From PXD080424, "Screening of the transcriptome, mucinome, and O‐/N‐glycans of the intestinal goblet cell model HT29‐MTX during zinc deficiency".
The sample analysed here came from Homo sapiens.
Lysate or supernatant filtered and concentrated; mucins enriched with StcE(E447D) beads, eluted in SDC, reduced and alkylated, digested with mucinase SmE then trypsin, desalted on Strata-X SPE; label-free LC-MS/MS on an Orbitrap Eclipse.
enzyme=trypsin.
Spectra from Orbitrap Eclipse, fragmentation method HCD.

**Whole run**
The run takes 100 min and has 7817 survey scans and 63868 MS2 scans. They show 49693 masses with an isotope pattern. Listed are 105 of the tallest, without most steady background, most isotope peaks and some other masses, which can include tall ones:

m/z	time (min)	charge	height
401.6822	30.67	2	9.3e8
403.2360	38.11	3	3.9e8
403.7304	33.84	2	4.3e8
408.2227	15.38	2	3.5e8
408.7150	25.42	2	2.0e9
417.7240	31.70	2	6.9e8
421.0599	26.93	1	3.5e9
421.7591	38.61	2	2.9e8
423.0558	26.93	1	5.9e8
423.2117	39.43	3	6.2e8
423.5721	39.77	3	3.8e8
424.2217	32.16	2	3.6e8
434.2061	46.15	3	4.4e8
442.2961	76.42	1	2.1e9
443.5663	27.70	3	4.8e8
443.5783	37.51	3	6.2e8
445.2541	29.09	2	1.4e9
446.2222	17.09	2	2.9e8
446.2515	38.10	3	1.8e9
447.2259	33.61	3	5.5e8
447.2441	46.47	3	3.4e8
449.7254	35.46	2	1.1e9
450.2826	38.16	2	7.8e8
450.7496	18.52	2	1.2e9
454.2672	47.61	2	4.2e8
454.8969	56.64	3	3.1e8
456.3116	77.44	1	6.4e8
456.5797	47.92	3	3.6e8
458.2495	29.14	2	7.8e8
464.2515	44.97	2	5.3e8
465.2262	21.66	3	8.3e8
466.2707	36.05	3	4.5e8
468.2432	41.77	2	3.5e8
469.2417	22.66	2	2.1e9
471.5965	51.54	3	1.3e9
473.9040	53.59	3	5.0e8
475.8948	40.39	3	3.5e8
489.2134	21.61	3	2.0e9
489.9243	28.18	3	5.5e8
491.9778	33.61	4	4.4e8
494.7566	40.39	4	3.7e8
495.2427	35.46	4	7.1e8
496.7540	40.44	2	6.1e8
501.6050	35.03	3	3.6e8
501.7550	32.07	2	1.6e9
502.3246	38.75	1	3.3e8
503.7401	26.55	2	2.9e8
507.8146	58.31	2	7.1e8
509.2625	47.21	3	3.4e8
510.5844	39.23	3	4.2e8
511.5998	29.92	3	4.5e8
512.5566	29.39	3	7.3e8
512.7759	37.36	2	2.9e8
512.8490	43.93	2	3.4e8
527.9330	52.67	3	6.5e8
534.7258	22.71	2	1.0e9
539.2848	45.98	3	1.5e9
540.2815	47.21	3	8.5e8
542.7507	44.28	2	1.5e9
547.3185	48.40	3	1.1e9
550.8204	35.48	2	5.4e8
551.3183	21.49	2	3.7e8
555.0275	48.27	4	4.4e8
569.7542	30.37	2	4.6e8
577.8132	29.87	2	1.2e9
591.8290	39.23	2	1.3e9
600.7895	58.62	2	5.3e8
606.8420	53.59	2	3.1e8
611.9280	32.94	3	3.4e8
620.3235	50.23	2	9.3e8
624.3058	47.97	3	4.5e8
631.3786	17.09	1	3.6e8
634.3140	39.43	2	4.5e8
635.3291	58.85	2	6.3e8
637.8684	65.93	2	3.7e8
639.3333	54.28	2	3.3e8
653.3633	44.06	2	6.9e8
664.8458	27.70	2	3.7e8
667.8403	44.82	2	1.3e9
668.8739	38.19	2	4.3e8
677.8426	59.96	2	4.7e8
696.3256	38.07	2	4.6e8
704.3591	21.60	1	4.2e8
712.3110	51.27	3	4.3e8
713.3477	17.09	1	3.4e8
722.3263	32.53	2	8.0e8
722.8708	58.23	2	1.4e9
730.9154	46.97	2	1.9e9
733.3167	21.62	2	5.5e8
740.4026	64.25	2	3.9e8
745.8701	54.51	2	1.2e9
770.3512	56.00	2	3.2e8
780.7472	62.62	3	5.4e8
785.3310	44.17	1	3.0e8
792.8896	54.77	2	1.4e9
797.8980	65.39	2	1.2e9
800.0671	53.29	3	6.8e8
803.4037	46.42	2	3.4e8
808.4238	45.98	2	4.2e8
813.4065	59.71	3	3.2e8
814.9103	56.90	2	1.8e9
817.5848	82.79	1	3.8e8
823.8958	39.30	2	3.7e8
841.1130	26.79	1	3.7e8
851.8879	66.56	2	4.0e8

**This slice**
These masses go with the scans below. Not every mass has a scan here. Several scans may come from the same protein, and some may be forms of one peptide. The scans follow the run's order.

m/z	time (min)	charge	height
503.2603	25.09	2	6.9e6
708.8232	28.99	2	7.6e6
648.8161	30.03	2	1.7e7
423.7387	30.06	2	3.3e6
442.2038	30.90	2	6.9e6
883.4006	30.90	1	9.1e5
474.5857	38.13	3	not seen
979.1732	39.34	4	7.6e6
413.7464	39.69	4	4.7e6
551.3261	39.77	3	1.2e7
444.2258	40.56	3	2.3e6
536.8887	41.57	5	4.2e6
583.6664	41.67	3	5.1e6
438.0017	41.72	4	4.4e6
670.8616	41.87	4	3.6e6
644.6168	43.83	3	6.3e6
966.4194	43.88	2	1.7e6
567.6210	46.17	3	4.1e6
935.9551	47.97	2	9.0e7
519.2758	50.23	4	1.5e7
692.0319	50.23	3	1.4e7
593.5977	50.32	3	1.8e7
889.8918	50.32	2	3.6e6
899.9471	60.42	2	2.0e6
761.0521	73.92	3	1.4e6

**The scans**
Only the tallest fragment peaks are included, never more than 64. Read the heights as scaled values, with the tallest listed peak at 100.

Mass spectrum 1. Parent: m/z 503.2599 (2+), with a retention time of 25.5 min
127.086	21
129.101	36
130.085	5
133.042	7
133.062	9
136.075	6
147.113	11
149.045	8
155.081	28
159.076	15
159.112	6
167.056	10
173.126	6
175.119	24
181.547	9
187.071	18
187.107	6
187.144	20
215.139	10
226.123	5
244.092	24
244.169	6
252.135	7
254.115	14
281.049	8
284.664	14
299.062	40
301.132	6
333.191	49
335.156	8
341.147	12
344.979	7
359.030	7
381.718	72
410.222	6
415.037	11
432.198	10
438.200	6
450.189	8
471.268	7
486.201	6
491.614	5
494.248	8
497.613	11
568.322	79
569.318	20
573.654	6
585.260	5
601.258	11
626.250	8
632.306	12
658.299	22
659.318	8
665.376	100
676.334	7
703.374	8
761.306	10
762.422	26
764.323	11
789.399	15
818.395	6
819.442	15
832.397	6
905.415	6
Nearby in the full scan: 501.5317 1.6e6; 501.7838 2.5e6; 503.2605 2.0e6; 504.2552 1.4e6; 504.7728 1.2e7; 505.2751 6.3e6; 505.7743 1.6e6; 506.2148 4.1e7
Shortlist:
1. DAGPPPGAAPR: very high, 99%
From: Beta-1,3-N-acetylglucosaminyltransferase lunatic fringe (LFNG, Q8NES3)
Ion assignments: {"y1 +R": 175.119, "y5": 471.268, "y6 +P": 568.322, "y6++": 284.664, "y7 +P": 665.376, "y7++": 333.191, "y8 +P": 762.422, "y8++": 381.718, "y9 +G": 819.442, "y9++": 410.222, "b2 +DA": 187.071, "b3 +G": 244.092, "b4 +P": 341.147, "b5 +P": 438.200, "a2": 159.076, "p-H2O++": 494.248, "int GP-CO": 127.086, "int GP": 155.081, "int GPP": 252.135}

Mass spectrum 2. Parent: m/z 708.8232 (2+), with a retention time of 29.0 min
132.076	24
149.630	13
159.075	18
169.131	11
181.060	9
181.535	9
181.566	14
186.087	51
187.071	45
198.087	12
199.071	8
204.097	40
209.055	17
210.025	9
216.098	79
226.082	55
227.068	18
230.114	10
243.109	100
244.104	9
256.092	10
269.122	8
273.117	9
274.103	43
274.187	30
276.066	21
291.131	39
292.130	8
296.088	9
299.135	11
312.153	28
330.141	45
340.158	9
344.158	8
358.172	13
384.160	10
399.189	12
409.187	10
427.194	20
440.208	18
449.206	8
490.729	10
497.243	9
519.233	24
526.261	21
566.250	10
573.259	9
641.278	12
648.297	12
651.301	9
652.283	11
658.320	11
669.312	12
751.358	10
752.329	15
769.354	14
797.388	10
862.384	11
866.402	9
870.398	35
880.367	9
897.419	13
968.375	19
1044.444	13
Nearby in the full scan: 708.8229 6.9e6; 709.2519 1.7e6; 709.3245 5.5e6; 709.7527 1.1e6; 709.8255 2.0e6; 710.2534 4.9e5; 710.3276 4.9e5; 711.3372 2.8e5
Shortlist:
1. NQSPVDQGATGASQG: very high, 99%
From: Syndecan-1 (SDC1, P18827)
Ion assignments: {"y2 +QG": 204.097, "y3 +S": 291.131, "y8": 648.297, "b2 +NQ": 243.109, "b3 +S": 330.141, "b4 +P": 427.194, "b5 +V": 526.261, "b6 +D": 641.278, "b7 +Q": 769.354, "b9 +GA": 897.419, "y2-H2O": 186.087, "y2-NH3": 187.071, "y3-H2O": 273.117, "y3-NH3": 274.103, "y4-H2O": 344.158, "y7-H2O": 573.259, "b2-NH3": 226.082, "b4-H2O": 409.187, "b7-NH3": 752.329, "b9-NH3": 880.367, "int TG": 159.075, "int QS-H2O": 198.087, "int QS": 216.098, "int GAT": 230.114, "int QGAT": 358.172, "int SPVD": 399.189}

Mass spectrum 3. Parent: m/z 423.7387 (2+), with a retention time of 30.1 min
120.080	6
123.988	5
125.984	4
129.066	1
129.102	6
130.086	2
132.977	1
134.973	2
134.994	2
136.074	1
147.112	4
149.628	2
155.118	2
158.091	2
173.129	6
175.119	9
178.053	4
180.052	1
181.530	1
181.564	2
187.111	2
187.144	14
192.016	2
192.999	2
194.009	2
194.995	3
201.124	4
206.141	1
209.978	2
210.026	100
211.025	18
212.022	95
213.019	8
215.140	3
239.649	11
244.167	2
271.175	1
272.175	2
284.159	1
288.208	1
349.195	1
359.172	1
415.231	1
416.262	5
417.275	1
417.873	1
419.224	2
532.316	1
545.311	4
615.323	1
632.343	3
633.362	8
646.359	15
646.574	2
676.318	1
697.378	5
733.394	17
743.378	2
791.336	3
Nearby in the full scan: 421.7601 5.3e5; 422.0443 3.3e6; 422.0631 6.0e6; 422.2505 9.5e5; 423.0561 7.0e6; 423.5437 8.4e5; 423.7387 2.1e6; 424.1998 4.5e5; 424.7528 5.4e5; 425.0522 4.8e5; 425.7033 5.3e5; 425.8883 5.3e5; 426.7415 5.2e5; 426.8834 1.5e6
Shortlist:
1. LSTEQLR: very high, 99%
From: Mesothelin (MSLN, Q13421)
Ion assignments: {"y1 +R": 175.119, "y2 +L": 288.208, "y3 +Q": 416.262, "y4 +E": 545.311, "y5 +T": 646.359, "y6 +S": 733.394, "b2 +LS": 201.124, "y1-NH3": 158.091, "y2-NH3": 271.175, "b3-H2O": 284.159, "a2": 173.129, "p-NH3++": 415.231}

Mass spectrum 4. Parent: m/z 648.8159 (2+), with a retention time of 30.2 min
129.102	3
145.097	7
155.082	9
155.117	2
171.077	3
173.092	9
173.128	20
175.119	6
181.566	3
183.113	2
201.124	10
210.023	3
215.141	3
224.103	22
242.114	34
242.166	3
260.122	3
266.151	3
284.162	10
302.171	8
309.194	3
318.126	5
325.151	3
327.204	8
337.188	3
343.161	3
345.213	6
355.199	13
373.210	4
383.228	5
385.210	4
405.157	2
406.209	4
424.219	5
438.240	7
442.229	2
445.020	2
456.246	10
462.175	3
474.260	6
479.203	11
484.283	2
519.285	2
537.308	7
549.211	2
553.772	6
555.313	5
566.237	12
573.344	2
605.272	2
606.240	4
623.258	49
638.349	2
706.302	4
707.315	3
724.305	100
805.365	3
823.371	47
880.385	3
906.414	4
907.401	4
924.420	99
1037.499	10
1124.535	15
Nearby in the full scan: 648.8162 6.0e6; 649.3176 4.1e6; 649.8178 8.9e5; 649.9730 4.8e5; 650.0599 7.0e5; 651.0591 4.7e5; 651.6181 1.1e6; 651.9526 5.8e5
Shortlist:
1. ATSITVTGSGSC(cam)R: very high, 99%
From: Dystroglycan 1 (DAG1, Q14118)
Ion assignments: {"y1 +R": 175.119, "y4 +GSC(cam)": 479.203, "y5 +S": 566.237, "y6 +G": 623.258, "y7 +T": 724.305, "y8 +V": 823.371, "y9 +T": 924.420, "y10 +I": 1037.499, "y11 +S": 1124.535, "b2 +AT": 173.092, "b3 +S": 260.122, "b4 +I": 373.210, "b5 +T": 474.260, "y2-NH3": 318.126, "y3-NH3": 405.157, "y4-NH3": 462.175, "y5-NH3": 549.211, "y7-H2O": 706.302, "y8-H2O": 805.365, "y9-H2O": 906.414, "y9-NH3": 907.401, "y11-H2O++": 553.772, "b2-H2O": 155.082, "b3-H2O": 242.114, "b4-H2O": 355.199, "b5-H2O": 456.246, "b6-H2O": 555.313, "a2": 145.097, "a4": 345.213, "int SI-CO": 173.128, "int SI-H2O": 183.113, "int SI": 201.124, "int IT": 215.141, "int TSI-H2O": 284.162, "int TSI": 302.171}

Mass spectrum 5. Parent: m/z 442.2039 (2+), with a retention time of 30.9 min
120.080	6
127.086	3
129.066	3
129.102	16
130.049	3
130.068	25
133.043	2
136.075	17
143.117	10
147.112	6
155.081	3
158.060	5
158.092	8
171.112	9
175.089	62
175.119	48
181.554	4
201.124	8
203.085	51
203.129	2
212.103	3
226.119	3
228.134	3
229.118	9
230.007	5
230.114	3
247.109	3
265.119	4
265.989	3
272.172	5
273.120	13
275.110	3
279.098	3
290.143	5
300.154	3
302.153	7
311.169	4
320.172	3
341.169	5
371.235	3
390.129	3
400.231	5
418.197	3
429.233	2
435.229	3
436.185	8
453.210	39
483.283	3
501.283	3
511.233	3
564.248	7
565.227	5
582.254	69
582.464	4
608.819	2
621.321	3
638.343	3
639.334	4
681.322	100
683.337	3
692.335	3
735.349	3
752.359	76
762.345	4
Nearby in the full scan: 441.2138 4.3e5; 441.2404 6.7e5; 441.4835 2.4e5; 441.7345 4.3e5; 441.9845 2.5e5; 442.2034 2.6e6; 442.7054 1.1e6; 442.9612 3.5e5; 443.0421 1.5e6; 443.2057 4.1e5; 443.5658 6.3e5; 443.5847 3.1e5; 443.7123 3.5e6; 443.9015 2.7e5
Shortlist:
1. MAVEYDR: very high, 99%
From: Beta-1,3-N-acetylglucosaminyltransferase lunatic fringe (LFNG, Q8NES3)
Ion assignments: {"y1 +R": 175.119, "y3 +YD": 453.210, "y4 +E": 582.254, "y5 +V": 681.322, "y5++": 341.169, "y6 +A": 752.359, "b2 +MA": 203.085, "b3 +V": 302.153, "y1-NH3": 158.092, "y2-NH3": 273.120, "y3-NH3": 436.185, "y4-H2O": 564.248, "y4-NH3": 565.227, "a2": 175.089, "int AV-CO": 143.117, "int AV": 171.112, "int VE-CO": 201.124, "int VE": 229.118, "int YD": 279.098, "int AVE": 300.154, "imm(Y)": 136.075}

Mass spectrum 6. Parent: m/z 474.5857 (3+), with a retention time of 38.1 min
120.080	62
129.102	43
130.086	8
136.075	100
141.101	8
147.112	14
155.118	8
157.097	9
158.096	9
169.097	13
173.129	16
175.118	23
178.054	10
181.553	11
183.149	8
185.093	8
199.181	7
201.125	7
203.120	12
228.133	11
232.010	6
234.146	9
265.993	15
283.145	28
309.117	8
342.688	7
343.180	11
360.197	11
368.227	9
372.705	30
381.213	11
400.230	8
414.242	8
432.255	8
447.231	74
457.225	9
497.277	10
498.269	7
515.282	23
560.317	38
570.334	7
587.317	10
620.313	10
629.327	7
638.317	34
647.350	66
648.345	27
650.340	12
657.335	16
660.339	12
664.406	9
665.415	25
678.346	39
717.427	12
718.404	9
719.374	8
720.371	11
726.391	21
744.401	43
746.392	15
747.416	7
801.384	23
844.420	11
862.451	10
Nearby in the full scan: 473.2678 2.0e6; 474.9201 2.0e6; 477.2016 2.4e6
Shortlist:
1. KLGDTYPSISNAR: very high, 99%
From: Aminopeptidase B (RNPEP, Q9H4A4)
Ion assignments: {"y1 +R": 175.118, "y3 +NA": 360.197, "y4 +S": 447.231, "y5 +I": 560.317, "y6 +S": 647.350, "y7 +P": 744.401, "y7++": 372.705, "b4": 414.242, "b5 +T": 515.282, "b6 +Y": 678.346, "y6-H2O": 629.327, "y7-H2O": 726.391, "y12-H2O++": 638.317, "b3-H2O++": 141.101, "b5-H2O": 497.277, "b6-H2O": 660.339, "b8-H2O": 844.420, "int PS-CO": 157.097, "int SI-CO": 173.129, "int PS": 185.093, "int SI": 201.125, "imm(Y)": 136.075}

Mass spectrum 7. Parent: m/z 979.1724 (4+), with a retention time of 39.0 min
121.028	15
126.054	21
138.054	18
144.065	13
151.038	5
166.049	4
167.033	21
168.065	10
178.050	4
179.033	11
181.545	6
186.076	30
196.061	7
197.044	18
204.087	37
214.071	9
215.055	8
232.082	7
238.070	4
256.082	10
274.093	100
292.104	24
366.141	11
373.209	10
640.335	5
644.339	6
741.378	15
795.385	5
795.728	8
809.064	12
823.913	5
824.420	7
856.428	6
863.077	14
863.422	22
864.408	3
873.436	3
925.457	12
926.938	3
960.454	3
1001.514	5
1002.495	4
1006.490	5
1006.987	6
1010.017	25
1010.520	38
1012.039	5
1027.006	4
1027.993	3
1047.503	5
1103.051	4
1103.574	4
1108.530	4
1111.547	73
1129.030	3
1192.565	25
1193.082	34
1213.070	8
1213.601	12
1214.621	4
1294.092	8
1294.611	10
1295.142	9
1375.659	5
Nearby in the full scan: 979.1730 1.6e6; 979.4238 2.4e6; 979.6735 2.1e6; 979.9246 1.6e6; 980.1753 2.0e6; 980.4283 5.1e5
Shortlist: no peptide assigned

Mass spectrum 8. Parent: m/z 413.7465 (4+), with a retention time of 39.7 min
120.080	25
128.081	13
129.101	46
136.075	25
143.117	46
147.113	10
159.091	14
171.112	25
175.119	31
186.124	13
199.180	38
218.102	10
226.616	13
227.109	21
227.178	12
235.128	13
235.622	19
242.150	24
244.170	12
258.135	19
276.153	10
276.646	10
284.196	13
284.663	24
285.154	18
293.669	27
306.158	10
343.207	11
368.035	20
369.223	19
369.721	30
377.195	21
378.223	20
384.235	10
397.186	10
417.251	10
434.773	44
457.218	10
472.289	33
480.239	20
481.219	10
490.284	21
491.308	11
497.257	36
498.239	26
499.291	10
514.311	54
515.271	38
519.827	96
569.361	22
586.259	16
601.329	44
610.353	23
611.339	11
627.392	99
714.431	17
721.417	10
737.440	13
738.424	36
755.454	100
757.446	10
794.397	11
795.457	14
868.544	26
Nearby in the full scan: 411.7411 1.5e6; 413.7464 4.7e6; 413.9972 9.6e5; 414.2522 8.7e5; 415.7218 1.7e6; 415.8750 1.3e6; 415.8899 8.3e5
Shortlist:
1. GKNNTVGLIQLNRPK: very high, 99%
From: Enoyl-CoA hydratase, mitochondrial (ECHS1, P30084)
Ion assignments: {"y1 +K": 147.113, "y2 +P": 244.170, "y4 +NR": 514.311, "y5 +L": 627.392, "y6 +Q": 755.454, "y7 +I": 868.544, "y7++": 434.773, "y8++ +L": 491.308, "y9++ +G": 519.827, "y10++ +V": 569.361, "b2 +GK": 186.124, "b5++ +NNT": 258.135, "y1-H2O": 129.101, "y6-NH3": 738.424, "y6-NH3++": 369.721, "b4-NH3": 397.186, "b5-NH3": 498.239, "int GL-CO": 143.117, "int GL": 171.112, "int LI-CO": 199.180, "int LI": 227.178, "int IQ": 242.150, "int GLI": 284.196, "int LNR": 384.235}

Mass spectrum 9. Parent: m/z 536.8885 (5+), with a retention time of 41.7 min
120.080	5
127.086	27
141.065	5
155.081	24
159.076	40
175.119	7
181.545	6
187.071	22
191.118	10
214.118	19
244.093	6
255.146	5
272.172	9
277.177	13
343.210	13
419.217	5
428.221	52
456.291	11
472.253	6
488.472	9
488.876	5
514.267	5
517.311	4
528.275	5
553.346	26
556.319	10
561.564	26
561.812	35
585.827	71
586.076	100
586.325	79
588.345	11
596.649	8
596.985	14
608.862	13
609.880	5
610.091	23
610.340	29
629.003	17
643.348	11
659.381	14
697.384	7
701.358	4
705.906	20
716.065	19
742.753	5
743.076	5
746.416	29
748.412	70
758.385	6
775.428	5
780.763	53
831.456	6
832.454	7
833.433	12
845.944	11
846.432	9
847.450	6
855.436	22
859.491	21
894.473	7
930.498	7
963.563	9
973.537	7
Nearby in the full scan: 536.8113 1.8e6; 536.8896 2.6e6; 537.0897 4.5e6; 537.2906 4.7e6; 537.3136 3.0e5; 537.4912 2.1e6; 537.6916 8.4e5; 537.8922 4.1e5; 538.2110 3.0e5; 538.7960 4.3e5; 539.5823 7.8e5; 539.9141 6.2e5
Against scan 1, this peptide measures about 1674.90 Da heavier. The peaks in common include scan 1's b2, b3 and y1.
Shortlist:
1. DAGPPPGAAPRPADGHPRPLAEPLAPR: very high, 99%
From: Beta-1,3-N-acetylglucosaminyltransferase lunatic fringe (LFNG, Q8NES3)
Ion assignments: {"y1 +R": 175.119, "y2 +P": 272.172, "y3 +A": 343.210, "y4 +L": 456.291, "y5 +P": 553.346, "y5++": 277.177, "y9": 963.563, "y11++ +PR": 608.862, "y13++ +GH": 705.906, "y21+++": 716.065, "y22+++ +P": 748.412, "y23+++ +P": 780.763, "b2 +DA": 187.071, "b3 +G": 244.093, "y2-NH3": 255.146, "y13-NH3++": 697.384, "a2": 159.076}
Probably mixed in: VNLSAAQTLR (2+, m/z 536.81): b2 214.118, y4 517.311, y5 588.345, y6 659.381, y7 746.416, y9 973.537

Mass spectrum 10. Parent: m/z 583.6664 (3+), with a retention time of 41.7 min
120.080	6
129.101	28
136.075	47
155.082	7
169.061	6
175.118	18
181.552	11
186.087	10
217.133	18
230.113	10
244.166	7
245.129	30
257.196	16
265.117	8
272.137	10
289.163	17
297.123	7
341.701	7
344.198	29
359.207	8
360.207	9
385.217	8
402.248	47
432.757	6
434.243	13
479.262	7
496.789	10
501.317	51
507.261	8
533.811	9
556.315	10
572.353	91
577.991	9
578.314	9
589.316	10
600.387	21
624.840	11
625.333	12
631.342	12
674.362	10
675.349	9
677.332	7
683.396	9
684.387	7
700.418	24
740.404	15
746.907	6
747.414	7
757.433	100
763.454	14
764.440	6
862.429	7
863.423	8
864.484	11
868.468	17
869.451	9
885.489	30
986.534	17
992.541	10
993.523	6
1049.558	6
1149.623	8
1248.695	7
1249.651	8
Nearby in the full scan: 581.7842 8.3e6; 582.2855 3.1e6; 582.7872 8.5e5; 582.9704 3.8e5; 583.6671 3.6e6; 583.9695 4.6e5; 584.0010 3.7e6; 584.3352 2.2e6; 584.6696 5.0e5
Shortlist:
1. KKPFVYTQGQAVLNR: very high, 99%
From: Aminopeptidase B (RNPEP, Q9H4A4)
Ion assignments: {"y1 +R": 175.118, "y2 +N": 289.163, "y3 +L": 402.248, "y5 +AV": 572.353, "y6 +Q": 700.418, "y7 +G": 757.433, "y8 +Q": 885.489, "y9 +T": 986.534, "y10 +Y": 1149.623, "y13++ +PFV": 746.907, "b2 +KK": 257.196, "b2++": 129.101, "b4 +PF": 501.317, "b5 +V": 600.387, "b6 +Y": 763.454, "b7 +T": 864.484, "b7++": 432.757, "b8 +Q": 992.541, "b8++": 496.789, "b9 +G": 1049.558, "b10++ +Q": 589.316, "b11 +A": 1248.695, "b11++": 624.840, "b12++ +V": 674.362, "y2-NH3": 272.137, "y3-NH3": 385.217, "y6-NH3": 683.396, "y7-NH3": 740.404, "y8-NH3": 868.468, "p-NH3+++": 577.991, "int QG": 186.087, "int PF-CO": 217.133, "int TQ": 230.113, "int PF": 245.129, "int YT": 265.117, "int PFV": 344.198, "int PFVY": 507.261, "imm(F)": 120.080, "imm(Y)": 136.075, "y13++ isotope": 747.414}

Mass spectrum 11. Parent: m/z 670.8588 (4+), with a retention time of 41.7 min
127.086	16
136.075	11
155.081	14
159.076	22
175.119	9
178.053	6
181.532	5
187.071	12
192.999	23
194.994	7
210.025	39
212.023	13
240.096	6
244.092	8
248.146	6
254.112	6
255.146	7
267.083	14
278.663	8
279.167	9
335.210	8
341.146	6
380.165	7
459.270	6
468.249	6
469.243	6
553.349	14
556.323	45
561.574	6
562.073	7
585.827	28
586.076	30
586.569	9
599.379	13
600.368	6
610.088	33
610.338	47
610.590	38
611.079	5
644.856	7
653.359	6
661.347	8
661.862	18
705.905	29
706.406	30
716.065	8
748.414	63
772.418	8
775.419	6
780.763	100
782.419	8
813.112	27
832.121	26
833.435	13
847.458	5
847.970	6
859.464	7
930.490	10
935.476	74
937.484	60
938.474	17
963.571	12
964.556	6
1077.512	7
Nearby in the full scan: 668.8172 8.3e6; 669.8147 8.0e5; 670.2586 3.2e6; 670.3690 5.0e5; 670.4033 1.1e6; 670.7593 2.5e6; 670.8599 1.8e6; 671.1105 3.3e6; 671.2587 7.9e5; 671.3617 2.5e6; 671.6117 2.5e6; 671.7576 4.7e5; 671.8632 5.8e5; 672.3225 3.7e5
The same neutral mass as scan 9, in a different charge state and at about the same time. Shared peaks include that scan's b3, y1, y5, y9, y13++, y21+++, y22+++ and y23+++.
Shortlist:
1. DAGPPPGAAPRPADGHPRPLAEPLAPR: high, 90%
From: Beta-1,3-N-acetylglucosaminyltransferase lunatic fringe (LFNG, Q8NES3)
Ion assignments: {"y1 +R": 175.119, "y5": 553.349, "y9": 963.571, "y13++": 705.905, "y16++ +PAD": 847.458, "y21+++": 716.065, "y22+++ +P": 748.414, "y23+++ +P": 780.763, "y24+++ +P": 813.112, "y24++++": 610.088, "y25+++ +G": 832.121, "b2 +DA": 187.071, "b3 +G": 244.092, "b4 +P": 341.146, "y2-NH3": 255.146, "a2": 159.076, "y24++++ isotope": 610.338, "y24++++ 2nd isotope": 610.590, "y13++ isotope": 706.406}

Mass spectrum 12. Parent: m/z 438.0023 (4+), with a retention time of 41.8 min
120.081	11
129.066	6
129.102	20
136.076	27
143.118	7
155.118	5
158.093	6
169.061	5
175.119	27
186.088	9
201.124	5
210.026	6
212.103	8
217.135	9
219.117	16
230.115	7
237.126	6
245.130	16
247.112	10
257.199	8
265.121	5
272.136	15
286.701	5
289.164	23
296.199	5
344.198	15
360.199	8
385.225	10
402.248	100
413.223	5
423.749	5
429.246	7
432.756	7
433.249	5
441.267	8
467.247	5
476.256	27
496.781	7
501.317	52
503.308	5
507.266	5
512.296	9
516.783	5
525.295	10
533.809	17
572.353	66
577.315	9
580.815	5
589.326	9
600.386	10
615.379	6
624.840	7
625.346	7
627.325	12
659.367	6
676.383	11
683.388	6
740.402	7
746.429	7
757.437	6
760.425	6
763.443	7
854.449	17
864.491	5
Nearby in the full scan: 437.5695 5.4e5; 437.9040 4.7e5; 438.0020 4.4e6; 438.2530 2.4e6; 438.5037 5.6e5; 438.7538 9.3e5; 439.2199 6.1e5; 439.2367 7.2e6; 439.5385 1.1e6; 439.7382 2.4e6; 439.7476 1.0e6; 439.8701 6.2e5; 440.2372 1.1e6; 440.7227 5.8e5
The same neutral mass as scan 10, at another charge and at about the same time. Shared peaks include scan 10's b8++, b10++, b11++, y1, y2, y3, y5 and y7.
Shortlist:
1. KKPFVYTQGQAVLNR: very high, 99%
From: Aminopeptidase B (RNPEP, Q9H4A4)
Ion assignments: {"y1 +R": 175.119, "y2 +N": 289.164, "y3 +L": 402.248, "y5 +AV": 572.353, "y7 +GQ": 757.437, "b2 +KK": 257.199, "b2++": 129.102, "b4 +PF": 501.317, "b5 +V": 600.386, "b6 +Y": 763.443, "b7 +T": 864.491, "b7++": 432.756, "b8++ +Q": 496.781, "b9++ +G": 525.295, "b10++ +Q": 589.326, "b11++ +A": 624.840, "y1-NH3": 158.093, "y2-NH3": 272.136, "y3-NH3": 385.225, "y6-NH3": 683.388, "y7-NH3": 740.402, "b6-NH3": 746.429, "b7-H2O++": 423.749, "b9-NH3++": 516.783, "b10-NH3++": 580.815, "int QG": 186.088, "int TQ-H2O": 212.103, "int PF-CO": 217.135, "int TQ": 230.115, "int YT-CO": 237.126, "int PF": 245.130, "int YT": 265.121, "int PFV": 344.198, "imm(F)": 120.081, "imm(Y)": 136.076, "b11++ isotope": 625.346}

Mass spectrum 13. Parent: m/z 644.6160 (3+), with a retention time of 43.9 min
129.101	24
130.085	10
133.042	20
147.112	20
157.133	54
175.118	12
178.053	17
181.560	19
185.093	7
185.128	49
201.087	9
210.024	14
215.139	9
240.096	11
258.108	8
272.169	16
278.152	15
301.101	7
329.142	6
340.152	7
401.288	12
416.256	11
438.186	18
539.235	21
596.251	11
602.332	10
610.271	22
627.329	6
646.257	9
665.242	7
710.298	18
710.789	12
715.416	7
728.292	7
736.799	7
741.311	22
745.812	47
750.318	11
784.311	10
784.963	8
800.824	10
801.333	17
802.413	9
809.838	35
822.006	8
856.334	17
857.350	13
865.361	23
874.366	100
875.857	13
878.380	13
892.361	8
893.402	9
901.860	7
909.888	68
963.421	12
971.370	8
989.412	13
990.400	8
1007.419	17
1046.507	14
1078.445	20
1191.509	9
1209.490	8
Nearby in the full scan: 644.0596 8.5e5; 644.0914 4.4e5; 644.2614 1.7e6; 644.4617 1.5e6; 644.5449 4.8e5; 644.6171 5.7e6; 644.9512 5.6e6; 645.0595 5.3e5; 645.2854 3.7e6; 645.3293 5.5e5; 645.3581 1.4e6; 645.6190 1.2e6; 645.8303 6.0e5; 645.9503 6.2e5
Shortlist:
1. LAEQAERYDDMATC(cam)MK: very high, 99%
From: 14-3-3 protein theta (YWHAQ, P27348)
Ion assignments: {"y1 +K": 147.112, "y2 +M": 278.152, "y3 +C(cam)": 438.186, "y4 +T": 539.235, "y5 +A": 610.271, "y6 +M": 741.311, "y7 +D": 856.334, "y8 +D": 971.370, "y11++ +ERY": 710.298, "y12++ +A": 745.812, "y13++ +Q": 809.838, "y14++ +E": 874.366, "y15++ +A": 909.888, "b2 +LA": 185.128, "b10": 1191.509, "y1-H2O": 129.101, "y1-NH3": 130.085, "y12-H2O++": 736.799, "y13-H2O++": 800.824, "y13-NH3++": 801.333, "y14-H2O++": 865.361, "a2": 157.133, "int AE": 201.087, "int EQ": 258.108, "imm(C(cam))": 133.042}

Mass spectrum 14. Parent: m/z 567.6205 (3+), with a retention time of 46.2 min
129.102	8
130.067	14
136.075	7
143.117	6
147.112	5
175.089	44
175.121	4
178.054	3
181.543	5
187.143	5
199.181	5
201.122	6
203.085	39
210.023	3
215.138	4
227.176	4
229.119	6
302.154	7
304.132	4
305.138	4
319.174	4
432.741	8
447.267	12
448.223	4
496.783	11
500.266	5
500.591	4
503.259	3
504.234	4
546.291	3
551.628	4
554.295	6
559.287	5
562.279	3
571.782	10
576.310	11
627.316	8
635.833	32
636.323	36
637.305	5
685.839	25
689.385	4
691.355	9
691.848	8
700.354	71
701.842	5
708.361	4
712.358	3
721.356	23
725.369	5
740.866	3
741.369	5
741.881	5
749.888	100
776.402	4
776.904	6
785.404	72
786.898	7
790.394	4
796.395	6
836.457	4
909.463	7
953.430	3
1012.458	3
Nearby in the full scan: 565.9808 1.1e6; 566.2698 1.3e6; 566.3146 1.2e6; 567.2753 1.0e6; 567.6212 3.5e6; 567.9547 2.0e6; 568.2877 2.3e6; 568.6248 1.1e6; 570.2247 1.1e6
Compared with scan 5, this peptide measures about 817.45 Da heavier. The peaks in common include that scan's b2 and b3. Moved by the same mass, divided by the ion's charge: scan 5's y5++ to 749.888 (y12++ here).
Shortlist:
1. MAVEYDRFIESGRK: very high, 99%
From: Beta-1,3-N-acetylglucosaminyltransferase lunatic fringe (LFNG, Q8NES3)
Ion assignments: {"y1 +K": 147.112, "y4 +SGR": 447.267, "y5 +E": 576.310, "y6 +I": 689.385, "y7 +F": 836.457, "y8++ +R": 496.783, "y9++ +D": 554.295, "y10++ +Y": 635.833, "y11++ +E": 700.354, "y12++ +V": 749.888, "y13++ +A": 785.404, "b2 +MA": 203.085, "b3 +V": 302.154, "b8": 1012.458, "y1-H2O": 129.102, "y5-NH3": 559.287, "y10-NH3++": 627.316, "y11-H2O++": 691.355, "y11-NH3++": 691.848, "y12-NH3++": 741.369, "y13-H2O++": 776.402, "y13-NH3++": 776.904, "a2": 175.089, "int VE-CO": 201.122, "int VE": 229.119, "imm(Y)": 136.075}

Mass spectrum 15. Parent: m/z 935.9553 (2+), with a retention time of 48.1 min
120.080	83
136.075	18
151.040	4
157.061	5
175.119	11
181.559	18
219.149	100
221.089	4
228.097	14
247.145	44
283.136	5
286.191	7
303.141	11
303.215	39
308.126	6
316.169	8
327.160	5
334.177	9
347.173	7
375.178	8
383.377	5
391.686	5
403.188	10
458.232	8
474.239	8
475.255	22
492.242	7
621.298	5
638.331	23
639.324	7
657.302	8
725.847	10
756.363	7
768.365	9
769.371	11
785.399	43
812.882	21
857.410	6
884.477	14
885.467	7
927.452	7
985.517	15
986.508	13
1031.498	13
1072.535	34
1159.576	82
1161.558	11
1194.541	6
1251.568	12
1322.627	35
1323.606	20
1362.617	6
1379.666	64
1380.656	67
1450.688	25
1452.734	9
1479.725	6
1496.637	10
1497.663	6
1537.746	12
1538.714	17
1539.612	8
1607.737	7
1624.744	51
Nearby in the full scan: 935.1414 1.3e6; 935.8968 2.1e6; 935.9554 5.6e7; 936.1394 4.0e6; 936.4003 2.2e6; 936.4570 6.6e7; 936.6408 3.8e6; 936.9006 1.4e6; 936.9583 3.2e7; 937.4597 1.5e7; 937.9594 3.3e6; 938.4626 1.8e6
Shortlist: unknown

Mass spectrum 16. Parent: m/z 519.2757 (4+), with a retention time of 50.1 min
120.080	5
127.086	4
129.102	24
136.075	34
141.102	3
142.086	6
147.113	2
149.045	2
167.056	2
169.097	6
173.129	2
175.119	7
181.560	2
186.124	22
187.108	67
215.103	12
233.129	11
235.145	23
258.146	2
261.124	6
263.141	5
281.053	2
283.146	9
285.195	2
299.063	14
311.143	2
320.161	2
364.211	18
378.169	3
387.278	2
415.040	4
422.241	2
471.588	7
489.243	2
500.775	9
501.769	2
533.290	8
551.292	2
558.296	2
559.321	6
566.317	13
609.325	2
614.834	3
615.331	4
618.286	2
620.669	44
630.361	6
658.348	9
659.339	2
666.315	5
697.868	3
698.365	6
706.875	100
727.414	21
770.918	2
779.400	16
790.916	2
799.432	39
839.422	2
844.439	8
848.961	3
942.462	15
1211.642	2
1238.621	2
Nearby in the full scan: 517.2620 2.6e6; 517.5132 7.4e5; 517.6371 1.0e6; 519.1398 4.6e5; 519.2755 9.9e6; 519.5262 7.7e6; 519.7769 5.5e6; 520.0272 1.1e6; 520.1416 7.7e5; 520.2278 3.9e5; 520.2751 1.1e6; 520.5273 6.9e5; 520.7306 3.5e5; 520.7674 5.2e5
Shortlist:
1. DVYVGKPSLDRPIQAMER: very high, 99%
From: Beta-1,3-N-acetylglucosaminyltransferase lunatic fringe (LFNG, Q8NES3)
Ion assignments: {"y1 +R": 175.119, "y7": 844.439, "y8++ +R": 500.775, "y9++ +D": 558.296, "y10++ +L": 614.834, "y11++ +S": 658.348, "y12++ +P": 706.875, "y12+++": 471.588, "y13++ +K": 770.918, "y14++ +G": 799.432, "y14+++": 533.290, "y15++ +V": 848.961, "y15+++": 566.317, "y16+++ +Y": 620.669, "b2 +DV": 215.103, "b3 +Y": 378.169, "y10-NH3": 1211.642, "y12-H2O++": 697.868, "y12-NH3++": 698.365, "y14-NH3++": 790.916, "a2": 187.108, "int GK": 186.124, "int VY-CO": 235.145, "int VY": 263.141, "int VGK": 285.195, "int YVG": 320.161, "imm(Y)": 136.075, "y10++ isotope": 615.331}

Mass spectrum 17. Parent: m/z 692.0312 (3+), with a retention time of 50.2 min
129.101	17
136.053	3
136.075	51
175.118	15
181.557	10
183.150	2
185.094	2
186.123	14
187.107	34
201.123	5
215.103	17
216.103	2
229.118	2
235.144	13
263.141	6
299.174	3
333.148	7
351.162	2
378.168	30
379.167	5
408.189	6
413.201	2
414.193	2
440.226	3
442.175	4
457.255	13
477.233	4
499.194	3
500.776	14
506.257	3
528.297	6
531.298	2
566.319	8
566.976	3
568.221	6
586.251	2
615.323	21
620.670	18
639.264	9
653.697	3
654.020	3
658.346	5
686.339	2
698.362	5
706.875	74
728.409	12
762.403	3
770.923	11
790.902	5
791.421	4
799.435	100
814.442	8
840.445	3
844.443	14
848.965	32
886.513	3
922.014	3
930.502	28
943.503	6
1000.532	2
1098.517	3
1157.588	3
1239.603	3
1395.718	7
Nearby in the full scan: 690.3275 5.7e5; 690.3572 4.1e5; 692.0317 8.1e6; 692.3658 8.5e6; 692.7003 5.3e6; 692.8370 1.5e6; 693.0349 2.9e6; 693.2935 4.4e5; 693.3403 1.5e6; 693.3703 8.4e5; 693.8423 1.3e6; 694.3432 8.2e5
The same neutral mass as scan 16, in a different charge state and at about the same time. Recurring here: scan 16's y7, y8++, y11++, y12++, y13++, y14++, y15++ and y16+++.
Shortlist:
1. DVYVGKPSLDRPIQAMER: very high, 99%
From: Beta-1,3-N-acetylglucosaminyltransferase lunatic fringe (LFNG, Q8NES3)
Ion assignments: {"y1 +R": 175.118, "y7": 844.443, "y8 +R": 1000.532, "y8++": 500.776, "y11++ +SLD": 658.346, "y12++ +P": 706.875, "y13++ +K": 770.923, "y14++ +G": 799.435, "y15++ +V": 848.965, "y16++ +Y": 930.502, "y16+++": 620.670, "b2 +DV": 215.103, "b3 +Y": 378.168, "b4 +V": 477.233, "y12-NH3": 1395.718, "y12-NH3++": 698.362, "y13-NH3++": 762.403, "y15-NH3++": 840.445, "a2": 187.107, "int PS": 185.094, "int GK": 186.123, "int SL": 201.123, "int LD": 229.118, "int VY-CO": 235.144, "int VY": 263.141, "imm(Y)": 136.075, "b2 isotope": 216.103}

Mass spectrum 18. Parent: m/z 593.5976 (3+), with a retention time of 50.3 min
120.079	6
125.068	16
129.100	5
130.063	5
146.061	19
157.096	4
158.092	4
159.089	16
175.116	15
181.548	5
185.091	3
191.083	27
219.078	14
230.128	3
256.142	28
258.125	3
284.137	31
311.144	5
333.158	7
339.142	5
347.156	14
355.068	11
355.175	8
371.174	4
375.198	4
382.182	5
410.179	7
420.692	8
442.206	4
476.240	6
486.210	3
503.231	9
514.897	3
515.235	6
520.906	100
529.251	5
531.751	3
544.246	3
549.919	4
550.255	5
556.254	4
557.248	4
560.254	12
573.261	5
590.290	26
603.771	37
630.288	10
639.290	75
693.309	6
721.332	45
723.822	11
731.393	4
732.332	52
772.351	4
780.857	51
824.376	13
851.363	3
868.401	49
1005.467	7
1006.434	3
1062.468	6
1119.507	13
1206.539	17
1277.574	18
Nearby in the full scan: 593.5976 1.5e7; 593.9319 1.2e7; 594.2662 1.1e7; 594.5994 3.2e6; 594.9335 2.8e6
Shortlist:
1. MSPWASGGHFMNTAER: very high, 99%
From: Beta-1,3-N-acetylglucosaminyltransferase lunatic fringe (LFNG, Q8NES3)
Ion assignments: {"y1 +R": 175.116, "y3 +AE": 375.198, "y4 +T": 476.240, "y5 +N": 590.290, "y6 +M": 721.332, "y7 +F": 868.401, "y8 +H": 1005.467, "y8++": 503.231, "y9 +G": 1062.468, "y9++": 531.751, "y10 +G": 1119.507, "y10++": 560.254, "y11 +S": 1206.539, "y11++": 603.771, "y12 +A": 1277.574, "y12++": 639.290, "y13++ +W": 732.332, "y14++ +P": 780.857, "y14+++": 520.906, "y15++ +S": 824.376, "y15+++": 549.919, "b2 +MS": 219.078, "y1-NH3": 158.092, "y5-NH3": 573.261, "y7-NH3": 851.363, "y12-H2O++": 630.288, "y13-NH3++": 723.822, "y14-NH3++": 772.351, "a2": 191.083, "int SP-CO": 157.096, "int SP": 185.091, "int WA-CO": 230.128, "int WA": 258.125, "int SGGH": 339.142, "int PWA": 355.175, "int SPW": 371.174, "int PWASGG": 556.254, "imm(F)": 120.079, "imm(W)": 159.089, "y15+++ isotope": 550.255}

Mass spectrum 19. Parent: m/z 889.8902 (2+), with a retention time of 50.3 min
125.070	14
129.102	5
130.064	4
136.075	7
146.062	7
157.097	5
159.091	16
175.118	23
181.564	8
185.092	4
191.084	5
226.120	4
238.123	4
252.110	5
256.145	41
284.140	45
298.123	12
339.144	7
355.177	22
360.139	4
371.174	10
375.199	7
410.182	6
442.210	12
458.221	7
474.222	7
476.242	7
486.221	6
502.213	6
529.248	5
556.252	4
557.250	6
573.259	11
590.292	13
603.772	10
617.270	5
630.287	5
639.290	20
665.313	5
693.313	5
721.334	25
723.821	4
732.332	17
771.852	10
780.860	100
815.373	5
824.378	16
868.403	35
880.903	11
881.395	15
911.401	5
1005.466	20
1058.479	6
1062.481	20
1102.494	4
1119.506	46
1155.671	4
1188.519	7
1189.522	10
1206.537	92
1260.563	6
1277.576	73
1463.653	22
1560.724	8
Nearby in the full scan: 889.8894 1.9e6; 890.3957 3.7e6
The same neutral mass as scan 18, in a different charge state and at about the same time. Shared peaks include that scan's y10, y11, y11++, y12, y12++, y13++, y14++ and y15++.
Shortlist:
1. MSPWASGGHFMNTAER: very high, 99%
From: Beta-1,3-N-acetylglucosaminyltransferase lunatic fringe (LFNG, Q8NES3)
Ion assignments: {"y1 +R": 175.118, "y3 +AE": 375.199, "y5 +NT": 590.292, "y6 +M": 721.334, "y7 +F": 868.403, "y8 +H": 1005.466, "y9 +G": 1062.481, "y10 +G": 1119.506, "y11 +S": 1206.537, "y11++": 603.772, "y12 +A": 1277.576, "y12++": 639.290, "y13 +W": 1463.653, "y13++": 732.332, "y14 +P": 1560.724, "y14++": 780.860, "y15++ +S": 824.378, "b4": 502.213, "y11-H2O": 1188.519, "y11-NH3": 1189.522, "y12-H2O++": 630.287, "y13-NH3++": 723.821, "y14-H2O++": 771.852, "y15-H2O++": 815.373, "b3-H2O": 298.123, "a2": 191.084, "a4": 474.222, "int SP-CO": 157.097, "int SP": 185.092, "int GGH": 252.110, "int PW-CO": 256.145, "int PW": 284.140, "int SGGH": 339.144, "int PWA": 355.177, "int SPW": 371.174, "int SPWA": 442.210, "int PWASGG": 556.252, "imm(W)": 159.091}

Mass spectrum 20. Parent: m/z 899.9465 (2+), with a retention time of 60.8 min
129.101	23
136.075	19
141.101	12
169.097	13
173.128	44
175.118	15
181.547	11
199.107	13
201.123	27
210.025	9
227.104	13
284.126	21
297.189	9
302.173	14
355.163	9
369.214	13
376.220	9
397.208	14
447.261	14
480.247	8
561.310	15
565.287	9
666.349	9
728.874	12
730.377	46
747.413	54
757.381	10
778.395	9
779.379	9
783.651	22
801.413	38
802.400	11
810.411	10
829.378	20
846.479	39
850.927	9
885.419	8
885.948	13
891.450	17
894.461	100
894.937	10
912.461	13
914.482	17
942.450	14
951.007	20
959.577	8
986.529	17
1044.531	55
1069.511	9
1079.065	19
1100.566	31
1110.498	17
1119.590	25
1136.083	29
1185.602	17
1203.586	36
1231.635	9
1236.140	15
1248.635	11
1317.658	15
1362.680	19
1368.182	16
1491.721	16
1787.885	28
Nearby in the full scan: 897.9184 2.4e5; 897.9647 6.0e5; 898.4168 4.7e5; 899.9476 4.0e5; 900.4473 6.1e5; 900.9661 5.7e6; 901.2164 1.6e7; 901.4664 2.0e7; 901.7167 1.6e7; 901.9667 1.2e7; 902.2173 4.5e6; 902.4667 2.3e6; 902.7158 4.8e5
Shortlist:
1. VGEGPGVCWLAPEQTAGK: high, 90%
From: Aminopeptidase B (RNPEP, Q9H4A4)
Ion assignments: {"y4": 376.220, "y7 +PEQ": 730.377, "y8 +A": 801.413, "y9 +L": 914.482, "y10 +W": 1100.566, "y11 +C": 1203.586, "y14++ +PGV": 728.874, "y15++ +G": 757.381, "b11": 1069.511, "a2": 129.101}

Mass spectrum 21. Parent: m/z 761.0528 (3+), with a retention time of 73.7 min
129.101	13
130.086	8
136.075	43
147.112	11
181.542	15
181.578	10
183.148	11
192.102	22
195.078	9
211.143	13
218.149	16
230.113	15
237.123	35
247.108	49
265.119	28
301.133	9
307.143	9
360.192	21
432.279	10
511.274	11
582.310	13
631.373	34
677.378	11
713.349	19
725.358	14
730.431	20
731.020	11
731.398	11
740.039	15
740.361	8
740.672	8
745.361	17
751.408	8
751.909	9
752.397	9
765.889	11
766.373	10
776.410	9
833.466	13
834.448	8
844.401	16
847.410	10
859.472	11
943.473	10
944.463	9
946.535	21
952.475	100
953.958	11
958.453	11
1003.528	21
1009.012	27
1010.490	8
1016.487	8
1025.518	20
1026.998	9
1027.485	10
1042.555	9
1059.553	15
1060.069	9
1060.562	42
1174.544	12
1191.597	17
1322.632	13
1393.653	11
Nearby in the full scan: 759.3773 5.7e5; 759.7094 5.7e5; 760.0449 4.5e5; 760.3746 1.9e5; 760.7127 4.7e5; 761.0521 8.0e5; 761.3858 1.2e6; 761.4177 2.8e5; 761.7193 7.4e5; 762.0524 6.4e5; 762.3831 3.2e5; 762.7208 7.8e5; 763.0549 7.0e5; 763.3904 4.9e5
Shortlist:
1. YTLPLYHAMMGGSEVAQTLAK: very high, 99%
From: Aminopeptidase B (RNPEP, Q9H4A4)
Ion assignments: {"y1 +K": 147.112, "y2 +A": 218.149, "y4 +TL": 432.279, "y6 +AQ": 631.373, "y8 +EV": 859.472, "y9 +S": 946.535, "y10 +G": 1003.528, "y11 +G": 1060.562, "y12 +M": 1191.597, "y13 +M": 1322.632, "y16++ +YHA": 847.410, "y18++ +PL": 952.475, "y19++ +L": 1009.012, "y20++ +T": 1059.553, "b2 +YT": 265.119, "b6": 751.408, "y1-H2O": 129.101, "y1-NH3": 130.086, "y11-H2O": 1042.555, "y18-H2O++": 943.473, "b2-H2O": 247.108, "b3-H2O": 360.192, "a2": 237.123, "int LP-CO": 183.148, "int LP": 211.143, "int QT": 230.113, "imm(Y)": 136.075}

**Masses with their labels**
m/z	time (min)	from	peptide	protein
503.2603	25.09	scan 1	DAGPPPGAAPR	LFNG
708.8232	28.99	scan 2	NQSPVDQGATGASQG	SDC1
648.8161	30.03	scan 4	ATSITVTGSGSC(cam)R	DAG1
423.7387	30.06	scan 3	LSTEQLR	MSLN
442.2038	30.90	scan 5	MAVEYDR	LFNG
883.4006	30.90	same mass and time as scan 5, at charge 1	MAVEYDR	LFNG
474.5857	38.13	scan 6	KLGDTYPSISNAR	RNPEP
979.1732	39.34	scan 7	no label	-
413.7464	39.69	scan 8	GKNNTVGLIQLNRPK	ECHS1
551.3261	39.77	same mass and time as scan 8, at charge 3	GKNNTVGLIQLNRPK	ECHS1
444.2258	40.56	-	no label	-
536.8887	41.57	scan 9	DAGPPPGAAPRPADGHPRPLAEPLAPR	LFNG
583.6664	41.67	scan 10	KKPFVYTQGQAVLNR	RNPEP
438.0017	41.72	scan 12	KKPFVYTQGQAVLNR	RNPEP
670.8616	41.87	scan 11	DAGPPPGAAPRPADGHPRPLAEPLAPR	LFNG
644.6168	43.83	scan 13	LAEQAERYDDMATC(cam)MK	YWHAQ
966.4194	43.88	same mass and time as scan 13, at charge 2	LAEQAERYDDMATC(cam)MK	YWHAQ
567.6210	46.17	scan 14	MAVEYDRFIESGRK	LFNG
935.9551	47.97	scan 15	no label	-
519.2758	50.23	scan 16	DVYVGKPSLDRPIQAMER	LFNG
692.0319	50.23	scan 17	DVYVGKPSLDRPIQAMER	LFNG
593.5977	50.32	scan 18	MSPWASGGHFMNTAER	LFNG
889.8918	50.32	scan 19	MSPWASGGHFMNTAER	LFNG
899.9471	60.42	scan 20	VGEGPGVCWLAPEQTAGK	RNPEP
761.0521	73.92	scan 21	YTLPLYHAMMGGSEVAQTLAK	RNPEP

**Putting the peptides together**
- Scans 1, 5, 9, 11, 14, 16, 17, 18 and 19: 6 peptides of Beta-1,3-N-acetylglucosaminyltransferase lunatic fringe (LFNG, Q8NES3). These scans cover residues 87-113, 181-194, 222-239 and 269-284 of its 379 residues.
- Scans 6, 10, 12, 20 and 21: 4 peptides of Aminopeptidase B (RNPEP, Q9H4A4). These scans cover residues 144-176, 555-567 and 603-623 of its 650 residues.